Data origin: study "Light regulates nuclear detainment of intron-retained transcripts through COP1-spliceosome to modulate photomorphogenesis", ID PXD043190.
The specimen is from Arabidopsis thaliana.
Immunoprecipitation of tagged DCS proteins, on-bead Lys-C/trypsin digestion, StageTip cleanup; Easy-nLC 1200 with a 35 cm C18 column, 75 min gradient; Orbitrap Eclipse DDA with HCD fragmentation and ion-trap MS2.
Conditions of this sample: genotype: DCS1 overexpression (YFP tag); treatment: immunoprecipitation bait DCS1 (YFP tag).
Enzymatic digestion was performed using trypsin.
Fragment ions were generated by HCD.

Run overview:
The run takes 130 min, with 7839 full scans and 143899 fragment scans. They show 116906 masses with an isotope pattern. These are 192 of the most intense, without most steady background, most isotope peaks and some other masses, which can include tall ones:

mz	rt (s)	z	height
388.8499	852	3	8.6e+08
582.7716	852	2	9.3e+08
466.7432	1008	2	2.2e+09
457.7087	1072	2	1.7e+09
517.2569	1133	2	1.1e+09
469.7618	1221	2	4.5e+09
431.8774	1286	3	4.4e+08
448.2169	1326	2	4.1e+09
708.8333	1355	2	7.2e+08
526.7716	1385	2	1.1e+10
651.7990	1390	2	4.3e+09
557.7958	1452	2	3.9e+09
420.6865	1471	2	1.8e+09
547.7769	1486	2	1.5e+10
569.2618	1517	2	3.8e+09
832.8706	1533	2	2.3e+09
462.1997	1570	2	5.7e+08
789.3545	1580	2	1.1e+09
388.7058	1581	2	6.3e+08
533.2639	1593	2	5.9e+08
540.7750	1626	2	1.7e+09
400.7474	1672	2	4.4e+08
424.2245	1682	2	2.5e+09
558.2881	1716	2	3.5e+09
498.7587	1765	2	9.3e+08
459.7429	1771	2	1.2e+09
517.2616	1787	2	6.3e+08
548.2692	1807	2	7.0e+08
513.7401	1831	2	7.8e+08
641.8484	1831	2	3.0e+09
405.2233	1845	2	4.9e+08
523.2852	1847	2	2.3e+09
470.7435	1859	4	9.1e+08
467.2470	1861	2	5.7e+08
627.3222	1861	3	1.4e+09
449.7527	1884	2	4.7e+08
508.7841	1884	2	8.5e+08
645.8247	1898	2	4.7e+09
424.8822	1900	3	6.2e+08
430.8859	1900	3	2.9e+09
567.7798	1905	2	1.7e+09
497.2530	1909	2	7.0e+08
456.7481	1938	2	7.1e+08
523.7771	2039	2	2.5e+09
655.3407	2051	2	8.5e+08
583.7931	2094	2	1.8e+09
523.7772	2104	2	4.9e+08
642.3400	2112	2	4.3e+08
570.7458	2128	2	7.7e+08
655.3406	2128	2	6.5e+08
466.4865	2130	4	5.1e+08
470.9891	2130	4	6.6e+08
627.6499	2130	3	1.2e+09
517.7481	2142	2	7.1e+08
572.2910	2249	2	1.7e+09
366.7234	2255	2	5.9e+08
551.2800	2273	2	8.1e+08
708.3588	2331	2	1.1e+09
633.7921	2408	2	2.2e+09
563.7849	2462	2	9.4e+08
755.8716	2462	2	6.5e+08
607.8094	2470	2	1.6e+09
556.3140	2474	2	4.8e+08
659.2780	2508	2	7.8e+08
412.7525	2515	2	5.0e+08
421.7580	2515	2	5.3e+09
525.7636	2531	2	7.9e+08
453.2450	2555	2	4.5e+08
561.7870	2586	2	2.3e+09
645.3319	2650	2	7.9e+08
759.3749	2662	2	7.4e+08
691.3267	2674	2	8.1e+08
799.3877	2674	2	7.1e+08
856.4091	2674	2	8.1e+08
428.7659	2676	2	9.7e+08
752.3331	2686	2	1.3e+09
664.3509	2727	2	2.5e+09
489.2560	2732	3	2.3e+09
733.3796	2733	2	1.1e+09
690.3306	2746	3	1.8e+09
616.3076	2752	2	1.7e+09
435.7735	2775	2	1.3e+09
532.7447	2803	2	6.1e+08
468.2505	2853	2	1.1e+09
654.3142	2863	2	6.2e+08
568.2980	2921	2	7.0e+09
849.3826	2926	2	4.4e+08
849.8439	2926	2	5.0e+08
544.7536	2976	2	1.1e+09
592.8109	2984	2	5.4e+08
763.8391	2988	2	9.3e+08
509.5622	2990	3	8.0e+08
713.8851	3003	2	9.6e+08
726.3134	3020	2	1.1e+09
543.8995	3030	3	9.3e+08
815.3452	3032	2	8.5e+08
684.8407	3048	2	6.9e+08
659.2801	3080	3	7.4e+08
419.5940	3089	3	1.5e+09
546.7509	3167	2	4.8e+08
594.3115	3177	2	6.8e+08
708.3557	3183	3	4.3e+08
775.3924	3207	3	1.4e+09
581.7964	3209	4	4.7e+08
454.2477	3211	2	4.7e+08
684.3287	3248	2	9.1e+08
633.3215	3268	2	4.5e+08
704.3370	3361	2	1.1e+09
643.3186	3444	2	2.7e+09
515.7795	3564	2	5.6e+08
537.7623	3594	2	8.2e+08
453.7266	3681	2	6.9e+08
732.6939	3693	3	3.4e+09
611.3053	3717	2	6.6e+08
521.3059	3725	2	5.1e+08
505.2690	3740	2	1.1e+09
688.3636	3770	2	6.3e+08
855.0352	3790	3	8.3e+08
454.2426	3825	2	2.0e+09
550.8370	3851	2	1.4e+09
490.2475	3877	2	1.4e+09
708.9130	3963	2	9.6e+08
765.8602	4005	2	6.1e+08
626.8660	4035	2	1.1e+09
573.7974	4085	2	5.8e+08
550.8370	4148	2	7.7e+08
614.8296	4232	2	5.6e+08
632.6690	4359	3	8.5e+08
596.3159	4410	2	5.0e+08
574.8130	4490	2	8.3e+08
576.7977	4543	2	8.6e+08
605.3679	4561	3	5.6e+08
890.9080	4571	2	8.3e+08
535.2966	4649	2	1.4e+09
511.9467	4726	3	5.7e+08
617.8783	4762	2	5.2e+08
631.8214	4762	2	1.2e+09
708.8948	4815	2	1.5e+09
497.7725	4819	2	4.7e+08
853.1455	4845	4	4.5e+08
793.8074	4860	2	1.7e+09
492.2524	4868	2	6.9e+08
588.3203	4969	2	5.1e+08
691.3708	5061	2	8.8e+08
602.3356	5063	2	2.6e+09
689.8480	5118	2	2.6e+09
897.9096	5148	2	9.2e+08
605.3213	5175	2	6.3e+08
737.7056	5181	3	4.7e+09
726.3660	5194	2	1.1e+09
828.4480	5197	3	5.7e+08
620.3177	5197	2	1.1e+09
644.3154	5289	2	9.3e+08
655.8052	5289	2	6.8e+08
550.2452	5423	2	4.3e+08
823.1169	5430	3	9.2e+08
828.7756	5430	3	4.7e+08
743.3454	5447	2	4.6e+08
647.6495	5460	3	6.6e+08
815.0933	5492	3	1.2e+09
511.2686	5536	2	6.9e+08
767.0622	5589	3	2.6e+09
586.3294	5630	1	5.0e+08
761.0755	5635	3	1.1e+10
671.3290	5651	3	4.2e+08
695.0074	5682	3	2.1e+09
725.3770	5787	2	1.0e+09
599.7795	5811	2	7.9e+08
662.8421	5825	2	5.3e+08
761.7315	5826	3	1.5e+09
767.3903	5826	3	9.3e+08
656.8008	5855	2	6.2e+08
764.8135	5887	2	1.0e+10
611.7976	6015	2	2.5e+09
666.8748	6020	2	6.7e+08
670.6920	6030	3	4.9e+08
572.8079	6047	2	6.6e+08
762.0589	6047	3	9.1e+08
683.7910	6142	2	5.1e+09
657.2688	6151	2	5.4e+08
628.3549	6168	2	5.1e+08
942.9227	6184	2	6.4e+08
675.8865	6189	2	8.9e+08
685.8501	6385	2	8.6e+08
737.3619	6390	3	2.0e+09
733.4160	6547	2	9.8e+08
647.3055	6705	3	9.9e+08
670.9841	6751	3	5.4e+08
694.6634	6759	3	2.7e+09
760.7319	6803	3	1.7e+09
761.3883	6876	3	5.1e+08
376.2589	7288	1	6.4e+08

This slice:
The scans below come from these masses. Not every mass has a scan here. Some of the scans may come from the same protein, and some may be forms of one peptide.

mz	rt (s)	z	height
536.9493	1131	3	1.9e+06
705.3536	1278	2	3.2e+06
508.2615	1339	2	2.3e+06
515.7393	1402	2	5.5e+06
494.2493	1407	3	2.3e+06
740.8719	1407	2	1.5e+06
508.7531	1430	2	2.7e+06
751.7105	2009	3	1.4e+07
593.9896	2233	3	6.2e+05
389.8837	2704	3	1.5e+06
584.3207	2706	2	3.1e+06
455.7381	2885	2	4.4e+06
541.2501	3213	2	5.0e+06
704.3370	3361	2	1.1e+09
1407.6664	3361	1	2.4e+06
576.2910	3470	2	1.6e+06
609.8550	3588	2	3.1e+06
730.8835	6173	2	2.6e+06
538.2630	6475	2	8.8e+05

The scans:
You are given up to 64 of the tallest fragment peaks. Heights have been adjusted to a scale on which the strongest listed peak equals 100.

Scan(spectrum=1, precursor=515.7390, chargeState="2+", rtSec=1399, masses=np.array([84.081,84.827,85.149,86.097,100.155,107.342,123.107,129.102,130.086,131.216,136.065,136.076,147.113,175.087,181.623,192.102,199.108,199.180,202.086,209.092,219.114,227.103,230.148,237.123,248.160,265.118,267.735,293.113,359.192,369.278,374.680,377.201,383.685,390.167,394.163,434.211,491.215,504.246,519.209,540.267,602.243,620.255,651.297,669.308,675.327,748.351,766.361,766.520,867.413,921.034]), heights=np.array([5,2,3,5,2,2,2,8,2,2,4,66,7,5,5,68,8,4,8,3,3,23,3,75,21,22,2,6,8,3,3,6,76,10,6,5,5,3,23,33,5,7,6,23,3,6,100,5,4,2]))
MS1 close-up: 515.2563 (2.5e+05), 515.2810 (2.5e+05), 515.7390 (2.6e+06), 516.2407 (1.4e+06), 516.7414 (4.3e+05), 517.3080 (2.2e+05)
Annotation:
84.081: Imm-K-17
129.102: y1-18
130.086: y1-17
136.076: Imm-Y
147.113: y1
199.108: int(TP)
209.092: int(PE-18)
227.103: int(PE)
230.148: y2-18
237.123: a2
248.160: y2
265.118: b2
293.113: int(EY)
359.192: y3-18
374.680: y6-18^2+
377.201: y3
383.685: y6^2+
390.167: int(PEY)
394.163: int(YET)
434.211: y7^2+
491.215: b4
519.209: int(PEYE)
540.267: y4
620.255: int(PEYET)
651.297: y5-18
669.308: y5
748.351: y6-18
766.361: y6
867.413: y7
Likeliest peptide: YTPEYETK
Posterior probability: 99%

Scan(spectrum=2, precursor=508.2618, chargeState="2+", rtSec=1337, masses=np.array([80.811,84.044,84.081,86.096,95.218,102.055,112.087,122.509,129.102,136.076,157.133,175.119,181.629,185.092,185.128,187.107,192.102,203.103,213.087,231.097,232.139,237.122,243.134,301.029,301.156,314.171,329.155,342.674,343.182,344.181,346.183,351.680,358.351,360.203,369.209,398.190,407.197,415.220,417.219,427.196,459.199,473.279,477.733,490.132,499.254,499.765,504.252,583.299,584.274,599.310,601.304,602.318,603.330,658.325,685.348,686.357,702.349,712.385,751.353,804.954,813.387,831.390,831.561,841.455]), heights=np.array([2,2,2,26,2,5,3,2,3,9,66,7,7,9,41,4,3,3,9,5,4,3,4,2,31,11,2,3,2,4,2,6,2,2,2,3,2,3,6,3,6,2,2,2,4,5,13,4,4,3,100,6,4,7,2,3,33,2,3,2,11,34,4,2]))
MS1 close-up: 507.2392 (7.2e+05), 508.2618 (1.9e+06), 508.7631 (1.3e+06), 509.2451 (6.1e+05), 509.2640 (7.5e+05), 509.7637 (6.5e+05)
Annotation:
84.044: Imm-E-18
86.096: Imm-L/I
102.055: Imm-E
112.087: Imm-R-17
157.133: a2
175.119: y1
185.092: int(PS)
185.128: b2
203.103: int(ET-28)
213.087: int(ET-18)
231.097: int(ET)
232.139: y2
243.134: int(LE)
301.156: y6^2+
314.171: b3
329.155: y3-17
342.674: y7-18^2+
344.181: int(LET)
346.183: y3
351.680: y7^2+
407.197: y8-18^2+
415.220: b4
417.219: y4
427.196: int(PSANG)
499.254: parent-18^2+
504.252: y5
583.299: y6-18
584.274: y6-17
599.310: b6
601.304: y6
702.349: y7
813.387: y8-18
831.390: y8
Likeliest peptide: ALETPSANGR
Posterior probability: 99%

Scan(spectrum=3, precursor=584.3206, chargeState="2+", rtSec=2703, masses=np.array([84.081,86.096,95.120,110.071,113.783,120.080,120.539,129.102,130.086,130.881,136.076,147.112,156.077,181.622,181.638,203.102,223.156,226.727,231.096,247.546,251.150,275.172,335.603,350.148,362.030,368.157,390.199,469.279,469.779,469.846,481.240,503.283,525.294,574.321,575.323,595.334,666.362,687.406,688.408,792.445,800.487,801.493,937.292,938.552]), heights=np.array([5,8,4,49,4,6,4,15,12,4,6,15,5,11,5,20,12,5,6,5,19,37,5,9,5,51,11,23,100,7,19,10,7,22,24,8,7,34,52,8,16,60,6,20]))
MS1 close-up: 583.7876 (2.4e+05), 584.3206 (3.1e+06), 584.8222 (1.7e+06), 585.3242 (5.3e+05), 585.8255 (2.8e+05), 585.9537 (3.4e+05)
Annotation:
84.081: Imm-K-17
86.096: Imm-L/I
110.071: Imm-H
129.102: y1-18
130.086: y1-17
147.112: y1
203.102: a2
223.156: int(HL-28)
231.096: b2
251.150: int(HL)
275.172: y3
350.148: b3-18
368.157: b3
390.199: y4
469.279: y9^2+
481.240: b4
503.283: y5
574.321: y6
575.323: parent-18^2+
687.406: y7
800.487: y8
Likeliest peptide: TEHLLALDGAK
Posterior probability: 99%

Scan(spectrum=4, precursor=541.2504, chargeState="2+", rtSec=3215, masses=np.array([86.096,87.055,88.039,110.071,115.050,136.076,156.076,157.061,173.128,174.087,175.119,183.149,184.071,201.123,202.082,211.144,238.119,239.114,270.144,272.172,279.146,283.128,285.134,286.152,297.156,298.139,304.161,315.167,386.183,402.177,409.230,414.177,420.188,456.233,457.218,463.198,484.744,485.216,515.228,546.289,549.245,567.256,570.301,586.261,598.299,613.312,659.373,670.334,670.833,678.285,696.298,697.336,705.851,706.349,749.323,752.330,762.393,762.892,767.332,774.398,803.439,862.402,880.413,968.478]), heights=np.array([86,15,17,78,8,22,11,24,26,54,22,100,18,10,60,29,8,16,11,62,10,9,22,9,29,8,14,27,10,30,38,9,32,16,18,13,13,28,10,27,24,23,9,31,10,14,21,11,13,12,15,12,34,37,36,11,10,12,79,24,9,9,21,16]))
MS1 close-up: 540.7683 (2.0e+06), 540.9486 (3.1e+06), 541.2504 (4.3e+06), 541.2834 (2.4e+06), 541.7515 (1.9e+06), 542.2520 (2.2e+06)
Annotation:
86.096: Imm-L/I
87.055: a1
110.071: Imm-H
136.076: Imm-Y
173.128: int(SI-28)
174.087: a2
184.071: b2-18
201.123: int(SI)
202.082: b2
239.114: int(HT)
283.128: y2
285.134: int(FH)
297.156: b3-18
298.139: b3-17
315.167: b3
386.183: int(FHT)
402.177: y3-18
414.177: int(EFH)
420.188: y3
485.216: int(AEFH)
515.228: int(EFHT)
549.245: y4-18
567.256: y4
678.285: y5-18
696.298: y5
749.323: y6-18
767.332: y6
862.402: y7-18
880.413: y7
Likeliest peptide: NSIAEFHTY
Posterior probability: 99%

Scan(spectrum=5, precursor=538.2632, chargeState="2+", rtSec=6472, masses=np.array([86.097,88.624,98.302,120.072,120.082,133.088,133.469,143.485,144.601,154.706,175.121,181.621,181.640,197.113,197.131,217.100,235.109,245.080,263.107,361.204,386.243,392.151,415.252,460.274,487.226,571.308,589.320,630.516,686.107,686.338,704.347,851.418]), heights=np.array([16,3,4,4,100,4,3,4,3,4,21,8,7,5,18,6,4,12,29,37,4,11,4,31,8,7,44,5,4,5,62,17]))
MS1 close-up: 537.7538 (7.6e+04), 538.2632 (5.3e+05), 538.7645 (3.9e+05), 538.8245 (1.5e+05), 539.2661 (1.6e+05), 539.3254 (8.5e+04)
Annotation:
86.097: Imm-L/I
120.082: Imm-F
175.121: y1
197.131: a2
235.109: int(FD-28)
245.080: int(DE)
263.107: int(FD)
361.204: y2
392.151: int(FDE)
460.274: y3
487.226: b4
571.308: y4-18
589.320: y4
686.338: y5-18
704.347: y5
851.418: y6
Likeliest peptide: [Gln->pyro-Glu]-QIFDEVWR
Posterior probability: 99%

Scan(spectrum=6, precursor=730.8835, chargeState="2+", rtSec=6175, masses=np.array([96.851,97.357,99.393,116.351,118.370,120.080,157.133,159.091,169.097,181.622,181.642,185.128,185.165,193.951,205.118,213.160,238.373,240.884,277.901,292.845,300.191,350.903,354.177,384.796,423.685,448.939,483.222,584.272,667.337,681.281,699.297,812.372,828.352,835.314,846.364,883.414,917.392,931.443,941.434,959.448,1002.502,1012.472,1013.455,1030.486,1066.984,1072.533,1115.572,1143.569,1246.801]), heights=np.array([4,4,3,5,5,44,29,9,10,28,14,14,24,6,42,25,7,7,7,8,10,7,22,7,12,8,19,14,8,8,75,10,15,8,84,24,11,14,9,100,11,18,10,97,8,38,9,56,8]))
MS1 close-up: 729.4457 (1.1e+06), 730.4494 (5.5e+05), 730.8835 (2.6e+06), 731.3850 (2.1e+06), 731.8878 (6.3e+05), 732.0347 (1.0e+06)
Annotation:
120.080: Imm-F
157.133: a2
185.128: b2
205.118: y2
300.191: y3-18
354.177: int(PAGQ)
483.222: int(PAGQE)
584.272: int(PAGQET)
667.337: b7
883.414: b9
1012.472: b10-18
1013.455: b10-17
1030.486: b10
1115.572: a11
1143.569: b11
Likeliest peptide: ALPAGQETDFILVS
Posterior probability: 90%

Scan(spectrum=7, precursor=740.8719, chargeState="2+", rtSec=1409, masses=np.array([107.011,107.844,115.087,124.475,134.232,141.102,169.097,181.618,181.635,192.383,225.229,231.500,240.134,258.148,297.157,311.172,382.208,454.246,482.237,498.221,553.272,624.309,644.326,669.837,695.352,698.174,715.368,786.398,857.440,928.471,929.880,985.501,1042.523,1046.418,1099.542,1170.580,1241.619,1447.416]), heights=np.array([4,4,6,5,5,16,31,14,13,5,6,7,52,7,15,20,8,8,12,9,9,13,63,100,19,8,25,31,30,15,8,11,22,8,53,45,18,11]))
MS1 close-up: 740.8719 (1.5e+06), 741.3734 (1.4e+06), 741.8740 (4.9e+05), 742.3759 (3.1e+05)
Annotation:
115.087: a2
141.102: int(AP-28)
169.097: int(AP)
240.134: b3
258.148: y2-18
297.157: int(PAAG)
311.172: b4
382.208: b5
498.221: int(PAAEE)
553.272: b8
624.309: b9
644.326: y6
669.837: y16^2+
695.352: b10
715.368: y7
786.398: y8
857.440: y9
928.471: y10
985.501: y11
1042.523: y12
1099.542: y13
1170.580: y14
1241.619: y15
Likeliest peptide: AAPAAGGGAAAAPAAEEK
Posterior probability: 99%

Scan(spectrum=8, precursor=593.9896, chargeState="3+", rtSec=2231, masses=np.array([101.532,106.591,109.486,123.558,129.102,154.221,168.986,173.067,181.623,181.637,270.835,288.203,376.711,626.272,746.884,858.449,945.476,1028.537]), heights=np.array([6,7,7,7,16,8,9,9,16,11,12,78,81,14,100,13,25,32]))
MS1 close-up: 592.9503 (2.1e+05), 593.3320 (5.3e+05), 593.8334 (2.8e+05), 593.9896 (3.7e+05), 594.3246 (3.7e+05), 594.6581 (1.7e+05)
Annotation:
288.203: y2
376.711: b6^2+
746.884: b14^2+
858.449: y8
Likeliest peptide: RQRPVDGLAGAQQDLR
Posterior probability: 60%

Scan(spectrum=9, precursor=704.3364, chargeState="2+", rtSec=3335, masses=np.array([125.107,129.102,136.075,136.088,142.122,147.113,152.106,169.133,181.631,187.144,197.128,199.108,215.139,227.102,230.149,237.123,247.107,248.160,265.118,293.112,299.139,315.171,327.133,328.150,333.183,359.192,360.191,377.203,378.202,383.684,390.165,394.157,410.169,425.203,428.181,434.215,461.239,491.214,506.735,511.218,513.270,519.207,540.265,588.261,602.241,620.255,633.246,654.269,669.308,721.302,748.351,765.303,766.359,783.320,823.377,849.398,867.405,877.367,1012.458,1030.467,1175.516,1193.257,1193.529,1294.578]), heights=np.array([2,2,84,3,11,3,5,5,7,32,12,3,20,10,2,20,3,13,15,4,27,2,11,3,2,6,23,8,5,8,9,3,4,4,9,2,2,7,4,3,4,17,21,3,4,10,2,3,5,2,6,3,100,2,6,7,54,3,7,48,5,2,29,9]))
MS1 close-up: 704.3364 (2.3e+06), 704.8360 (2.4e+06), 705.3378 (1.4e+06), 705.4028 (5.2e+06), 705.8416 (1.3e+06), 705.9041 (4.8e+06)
Relative to scan 1, the neutral mass is about 377.19 Da heavier. The peaks in common include scan 1's y1, y2, y3, y4, y5, y6, y6^2+ and y7.
Annotation:
129.102: y1-18
136.075: Imm-Y
147.113: y1
187.144: a2
197.128: b2-18
199.108: int(TP)
215.139: b2
227.102: int(PE)
230.149: y2-18
237.123: int(TY-28)
247.107: int(TY-18)
248.160: y2
265.118: int(TY)
293.112: int(EY)
299.139: int(YY-28)
327.133: int(YY)
328.150: int(TPE)
359.192: y3-18
360.191: b3-18
377.203: y3
378.202: b3
383.684: y6^2+
390.165: int(PEY)
394.157: int(YET)
410.169: int(TYY-18)
425.203: y7-18^2+
428.181: int(TYY)
491.214: int(YTPE)
506.735: y8-18^2+
519.207: int(PEYE)
540.265: y4
588.261: y9-18^2+
620.255: int(PEYET)
669.308: y5
748.351: y6-18
766.359: y6
849.398: y7-18
867.405: y7
1012.458: y8-18
1030.467: y8
1175.516: y9-18
1193.529: y9
1294.578: y10
Likeliest peptide: LTYYTPEYETK
Posterior probability: 99%

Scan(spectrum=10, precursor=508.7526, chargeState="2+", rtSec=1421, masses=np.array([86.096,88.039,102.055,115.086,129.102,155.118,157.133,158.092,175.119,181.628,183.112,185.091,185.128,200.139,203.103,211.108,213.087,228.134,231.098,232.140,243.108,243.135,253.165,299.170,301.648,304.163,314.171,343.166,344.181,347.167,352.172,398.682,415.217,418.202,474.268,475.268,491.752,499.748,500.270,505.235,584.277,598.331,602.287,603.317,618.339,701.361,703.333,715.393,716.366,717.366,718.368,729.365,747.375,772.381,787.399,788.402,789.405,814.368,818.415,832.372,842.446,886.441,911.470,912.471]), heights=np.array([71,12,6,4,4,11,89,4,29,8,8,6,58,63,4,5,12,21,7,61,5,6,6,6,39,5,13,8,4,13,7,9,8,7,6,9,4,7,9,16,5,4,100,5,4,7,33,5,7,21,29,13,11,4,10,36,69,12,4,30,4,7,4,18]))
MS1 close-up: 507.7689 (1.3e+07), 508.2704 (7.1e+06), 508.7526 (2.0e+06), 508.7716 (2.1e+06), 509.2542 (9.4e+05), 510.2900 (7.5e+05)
Compared with scan 2, the neutral mass is about 0.98 Da heavier. Recurring here: that scan's b2, b3, b4, y1 and y2. Shifted by that mass, divided by the ion's charge: that scan's y3 to 347.167, y4 to 418.202, y5 to 505.235, y6 to 602.287, y6^2+ to 301.648.
Annotation:
86.096: Imm-L/I
102.055: Imm-E
157.133: a2
158.092: y1-17
175.119: y1
185.091: int(PS)
185.128: b2
203.103: int(ET-28)
213.087: int(ET-18)
231.098: int(ET)
232.140: y2
243.135: int(LE)
301.648: y6^2+
314.171: b3
343.166: y7-18^2+
344.181: int(LET)
347.167: y3
352.172: y7^2+
415.217: b4
418.202: y4
499.748: parent-18^2+
505.235: y5
584.277: y6-18
602.287: y6
703.333: y7
814.368: y8-18
832.372: y8
Likeliest peptide: ALETPSAN[Deamidated]GR
Posterior probability: 99%

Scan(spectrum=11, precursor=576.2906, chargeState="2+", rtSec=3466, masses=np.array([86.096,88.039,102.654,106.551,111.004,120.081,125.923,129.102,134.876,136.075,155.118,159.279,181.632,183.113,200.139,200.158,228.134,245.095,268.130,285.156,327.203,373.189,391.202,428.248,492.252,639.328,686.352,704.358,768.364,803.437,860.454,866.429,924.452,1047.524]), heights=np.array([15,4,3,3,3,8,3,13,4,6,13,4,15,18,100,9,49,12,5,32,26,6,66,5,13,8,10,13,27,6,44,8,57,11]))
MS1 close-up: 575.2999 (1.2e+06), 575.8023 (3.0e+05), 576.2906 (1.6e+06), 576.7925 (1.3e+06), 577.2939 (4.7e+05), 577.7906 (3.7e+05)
Annotation:
86.096: Imm-L/I
120.081: Imm-F
129.102: y1-18
200.139: a2
228.134: b2
245.095: int(PM[Oxidation])
268.130: b3-17
285.156: b3
327.203: y3-64
373.189: y3-18
391.202: y3
492.252: y4
639.328: y5
768.364: y6
803.437: y7-64
860.454: y8-64
924.452: y8
Likeliest peptide: NLGVEFTPM[Oxidation]K
Posterior probability: 99%

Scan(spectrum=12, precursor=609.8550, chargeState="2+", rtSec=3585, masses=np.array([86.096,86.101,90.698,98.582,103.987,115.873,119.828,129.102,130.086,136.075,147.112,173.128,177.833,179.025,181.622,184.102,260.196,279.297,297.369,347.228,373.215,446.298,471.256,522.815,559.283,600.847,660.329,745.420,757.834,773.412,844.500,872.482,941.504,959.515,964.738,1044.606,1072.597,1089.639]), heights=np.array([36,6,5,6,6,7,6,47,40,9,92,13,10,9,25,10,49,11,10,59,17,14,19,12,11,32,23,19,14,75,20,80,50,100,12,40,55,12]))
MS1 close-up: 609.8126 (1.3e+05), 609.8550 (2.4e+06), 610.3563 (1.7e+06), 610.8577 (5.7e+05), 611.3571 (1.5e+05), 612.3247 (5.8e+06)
Annotation:
86.096: Imm-L/I
129.102: y1-18
130.086: y1-17
147.112: y1
260.196: y2
347.228: y3
446.298: y4
471.256: b9-18^2+
559.283: b5
600.847: parent-18^2+
660.329: b6
745.420: a7
773.412: b7
872.482: b8
941.504: b9-18
959.515: b9
1044.606: a10
1072.597: b10
Likeliest peptide: SSLRDTIVSLK
Posterior probability: 99%

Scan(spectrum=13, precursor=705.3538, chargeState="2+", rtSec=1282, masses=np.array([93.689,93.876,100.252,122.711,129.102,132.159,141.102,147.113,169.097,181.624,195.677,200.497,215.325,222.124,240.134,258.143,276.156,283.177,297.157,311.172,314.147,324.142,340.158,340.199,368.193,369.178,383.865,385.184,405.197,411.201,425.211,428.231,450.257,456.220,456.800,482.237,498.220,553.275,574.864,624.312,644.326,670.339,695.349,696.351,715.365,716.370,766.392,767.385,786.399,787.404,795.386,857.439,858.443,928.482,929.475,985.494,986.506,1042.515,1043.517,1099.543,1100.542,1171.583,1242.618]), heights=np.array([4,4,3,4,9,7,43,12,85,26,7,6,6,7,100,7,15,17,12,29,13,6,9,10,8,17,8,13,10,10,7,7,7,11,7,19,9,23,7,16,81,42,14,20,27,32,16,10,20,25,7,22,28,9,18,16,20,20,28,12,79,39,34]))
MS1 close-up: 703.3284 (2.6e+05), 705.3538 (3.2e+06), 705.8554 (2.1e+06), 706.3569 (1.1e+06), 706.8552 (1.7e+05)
Relative to scan 7, the neutral mass is about 71.04 Da lighter. Shared peaks include that scan's y6, y7, y8, y9, y10, y11, y12 and y13. Shifted by that mass: scan 7's b3 to 169.097 (b2 here), b4 to 240.134 (b3 here), b5 to 311.172 (b4 here), b8 to 482.237 (b7 here), b9 to 553.275 (b8 here).
Annotation:
129.102: y1-18
141.102: a2
147.113: y1
169.097: b2
222.124: b3-18
240.134: b3
258.143: y2-18
276.156: y2
283.177: a4
297.157: int(PAAG)
311.172: b4
340.199: a5
368.193: b5
369.178: int(PAAE)
405.197: y3
411.201: int(PAAGGG)
425.211: b6
482.237: b7
498.220: int(PAAEE)
553.275: b8
624.312: b9
644.326: y6
695.349: b10
696.351: parent-18^2+
715.365: y7
766.392: b11
786.399: y8
857.439: y9
928.482: y10
985.494: y11
1042.515: y12
1099.543: y13
Likeliest peptide: APAAGGGAAAAPAAEEK
Posterior probability: 99%

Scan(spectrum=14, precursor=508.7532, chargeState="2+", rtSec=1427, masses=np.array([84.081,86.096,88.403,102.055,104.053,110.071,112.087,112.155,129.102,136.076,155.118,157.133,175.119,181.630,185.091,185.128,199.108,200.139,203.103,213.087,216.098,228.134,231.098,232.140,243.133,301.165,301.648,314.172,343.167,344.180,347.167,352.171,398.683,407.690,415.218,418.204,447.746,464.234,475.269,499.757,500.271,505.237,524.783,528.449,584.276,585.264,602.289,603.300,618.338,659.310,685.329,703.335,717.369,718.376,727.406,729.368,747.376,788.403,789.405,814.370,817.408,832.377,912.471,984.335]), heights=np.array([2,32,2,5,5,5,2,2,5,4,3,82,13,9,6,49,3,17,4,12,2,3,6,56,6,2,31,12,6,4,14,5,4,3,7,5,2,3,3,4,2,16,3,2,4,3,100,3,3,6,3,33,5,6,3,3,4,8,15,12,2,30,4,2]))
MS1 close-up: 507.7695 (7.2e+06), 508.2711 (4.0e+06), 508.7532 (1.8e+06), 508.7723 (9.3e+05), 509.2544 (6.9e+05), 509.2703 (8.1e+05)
The same precursor as scan 10 and at about the same time. Shared peaks include that scan's y3, y4, y5, y6, y6^2+, y7, y7^2+ and y8.
Annotation:
86.096: Imm-L/I
102.055: Imm-E
112.087: Imm-R-17
157.133: a2
175.119: y1
185.091: int(PS)
185.128: b2
199.108: int(TP)
203.103: int(ET-28)
213.087: int(ET-18)
231.098: int(ET)
232.140: y2
243.133: int(LE)
301.648: y6^2+
314.172: b3
343.167: y7-18^2+
344.180: int(LET)
347.167: y3
352.171: y7^2+
407.690: y8-18^2+
415.218: b4
418.204: y4
464.234: y9-18^2+
505.237: y5
584.276: y6-18
585.264: y6-17
602.289: y6
685.329: y7-18
703.335: y7
814.370: y8-18
832.377: y8
Likeliest peptide: ALETPSAN[Deamidated]GR
Posterior probability: 99%

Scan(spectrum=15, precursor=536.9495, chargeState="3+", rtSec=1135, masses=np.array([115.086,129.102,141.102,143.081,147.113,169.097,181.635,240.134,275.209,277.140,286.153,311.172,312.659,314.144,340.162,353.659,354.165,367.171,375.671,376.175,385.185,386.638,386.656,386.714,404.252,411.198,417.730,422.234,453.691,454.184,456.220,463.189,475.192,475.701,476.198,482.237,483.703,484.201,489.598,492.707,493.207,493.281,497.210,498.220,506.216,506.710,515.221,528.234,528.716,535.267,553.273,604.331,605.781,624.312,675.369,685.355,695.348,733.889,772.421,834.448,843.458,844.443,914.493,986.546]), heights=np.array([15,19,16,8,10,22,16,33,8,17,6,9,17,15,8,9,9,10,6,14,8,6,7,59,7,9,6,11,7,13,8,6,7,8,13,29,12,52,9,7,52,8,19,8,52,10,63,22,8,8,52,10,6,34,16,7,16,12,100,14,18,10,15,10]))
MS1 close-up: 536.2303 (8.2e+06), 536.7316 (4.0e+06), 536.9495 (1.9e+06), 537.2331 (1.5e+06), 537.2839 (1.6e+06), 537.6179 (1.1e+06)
Compared with scan 7, the neutral mass is about 128.10 Da heavier. Recurring here: scan 7's b3, b4, b8, b9 and b10. Moved by the same mass, divided by the ion's charge: that scan's y6 to 772.421 (y7 here), y7 to 843.458 (y8 here), y8 to 914.493 (y9 here), y16^2+ to 733.889 (y17^2+ here).
Annotation:
115.086: a2
129.102: y1-18
143.081: b2
147.113: y1
240.134: b3
275.209: y2
311.172: b4
386.714: y7^2+
404.252: y3
411.198: int(PAAGGG)
422.234: y8^2+
498.220: int(PAAEE)
535.267: b8-18
553.273: b8
604.331: y5
624.312: b9
675.369: y6
685.355: y16^2+
695.348: b10
733.889: y17^2+
772.421: y7
843.458: y8
914.493: y9
Likeliest peptide: AAPAAGGGAAAAPAAEEKK
Posterior probability: 99%

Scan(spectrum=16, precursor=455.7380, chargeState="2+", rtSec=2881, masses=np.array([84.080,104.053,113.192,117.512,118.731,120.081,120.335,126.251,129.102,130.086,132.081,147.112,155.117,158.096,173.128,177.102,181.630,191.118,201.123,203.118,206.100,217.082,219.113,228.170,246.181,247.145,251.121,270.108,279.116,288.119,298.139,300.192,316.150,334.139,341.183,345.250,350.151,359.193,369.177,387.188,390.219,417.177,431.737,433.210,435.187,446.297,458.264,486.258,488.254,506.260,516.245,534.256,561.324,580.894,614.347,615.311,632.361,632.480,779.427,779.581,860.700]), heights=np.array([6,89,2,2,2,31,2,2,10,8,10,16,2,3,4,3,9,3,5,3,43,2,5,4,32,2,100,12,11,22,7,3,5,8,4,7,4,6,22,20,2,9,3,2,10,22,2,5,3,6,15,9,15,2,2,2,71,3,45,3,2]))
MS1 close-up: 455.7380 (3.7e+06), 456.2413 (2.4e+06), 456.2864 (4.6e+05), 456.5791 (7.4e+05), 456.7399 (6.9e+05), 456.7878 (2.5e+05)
Annotation:
84.080: Imm-K-17
104.053: Imm-M
120.081: Imm-F
129.102: y1-18
130.086: y1-17
147.112: y1
173.128: int(TV-28)
191.118: int(FA-28)
201.123: int(TV)
217.082: int(DT)
219.113: int(FA)
228.170: y2-18
246.181: y2
251.121: a2
270.108: int(ADT-18)
279.116: b2
288.119: int(ADT)
298.139: int(DTV-18)
300.192: int(TVV)
316.150: int(DTV)
334.139: int(FAD)
345.250: y3
350.151: b3
387.188: int(ADTV)
390.219: y7^2+
435.187: int(FADT)
446.297: y4
561.324: y5
614.347: y6-18
632.361: y6
779.427: y7
Likeliest peptide: MFADTVVK
Posterior probability: 99%

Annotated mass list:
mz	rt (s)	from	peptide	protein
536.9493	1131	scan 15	AAPAAGGGAAAAPAAEEKK	RPP1A
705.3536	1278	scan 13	APAAGGGAAAAPAAEEK	RPP1A
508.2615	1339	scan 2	ALETPSANGR	NAD-dependent epimerase/dehydratase domain-containing protein (A0A178WBP0)
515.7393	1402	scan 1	YTPEYETK	rbcL
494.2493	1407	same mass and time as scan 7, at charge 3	AAPAAGGGAAAAPAAEEK	RPP1A
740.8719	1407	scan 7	AAPAAGGGAAAAPAAEEK	RPP1A
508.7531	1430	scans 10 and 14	ALETPSAN[Deamidated]GR	NAD-dependent epimerase/dehydratase domain-containing protein (A0A178WBP0)
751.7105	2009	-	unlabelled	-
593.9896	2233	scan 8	RQRPVDGLAGAQQDLR (uncertain)	HCF173, if the peptide is right
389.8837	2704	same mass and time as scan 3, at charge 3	TEHLLALDGAK	NAD-dependent epimerase/dehydratase domain-containing protein (A0A178WBP0)
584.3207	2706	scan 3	TEHLLALDGAK	NAD-dependent epimerase/dehydratase domain-containing protein (A0A178WBP0)
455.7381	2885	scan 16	MFADTVVK	PYR1
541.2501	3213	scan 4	NSIAEFHTY	PYR1
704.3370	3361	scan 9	LTYYTPEYETK	rbcL
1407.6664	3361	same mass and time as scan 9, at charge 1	LTYYTPEYETK	rbcL
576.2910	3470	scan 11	NLGVEFTPM[Oxidation]K	NAD-dependent epimerase/dehydratase domain-containing protein (A0A178WBP0)
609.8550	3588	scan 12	SSLRDTIVSLK	NAD-dependent epimerase/dehydratase domain-containing protein (A0A178WBP0)
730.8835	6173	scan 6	ALPAGQETDFILVS	HCF173
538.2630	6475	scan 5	[Gln->pyro-Glu]-QIFDEVWR	HCF173

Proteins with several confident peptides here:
- Scans 1 and 9: 2 peptides of Ribulose bisphosphate carboxylase large chain (rbcL, O03042). These scans cover residues 22-32 of its 479 residues.
- Scans 2, 3, 10, 11, 12 and 14: 4 peptides of NAD-dependent epimerase/dehydratase domain-containing protein (At1g09490, A0A178WBP0). These scans cover residues 45-55, 239-248 and 297-317 of its 322 residues.
- Scans 4 and 16: 2 peptides of Abscisic acid receptor PYR1 (PYR1, O49686). These scans cover residues 15-23 and 158-165 of its 191 residues.
- Scans 5 and 6: 2 peptides of Protein HIGH CHLOROPHYLL FLUORESCENCE PHENOTYPE 173, chloroplastic (HCF173, Q8W4D6). These scans cover residues 115-122 and 460-473 of its 598 residues. Scan 8 may belong here too.
- Scans 7, 13 and 15: 3 peptides of Large ribosomal subunit protein P1w (RPP1A, Q8LCW9). These scans cover residues 76-94 of its 112 residues.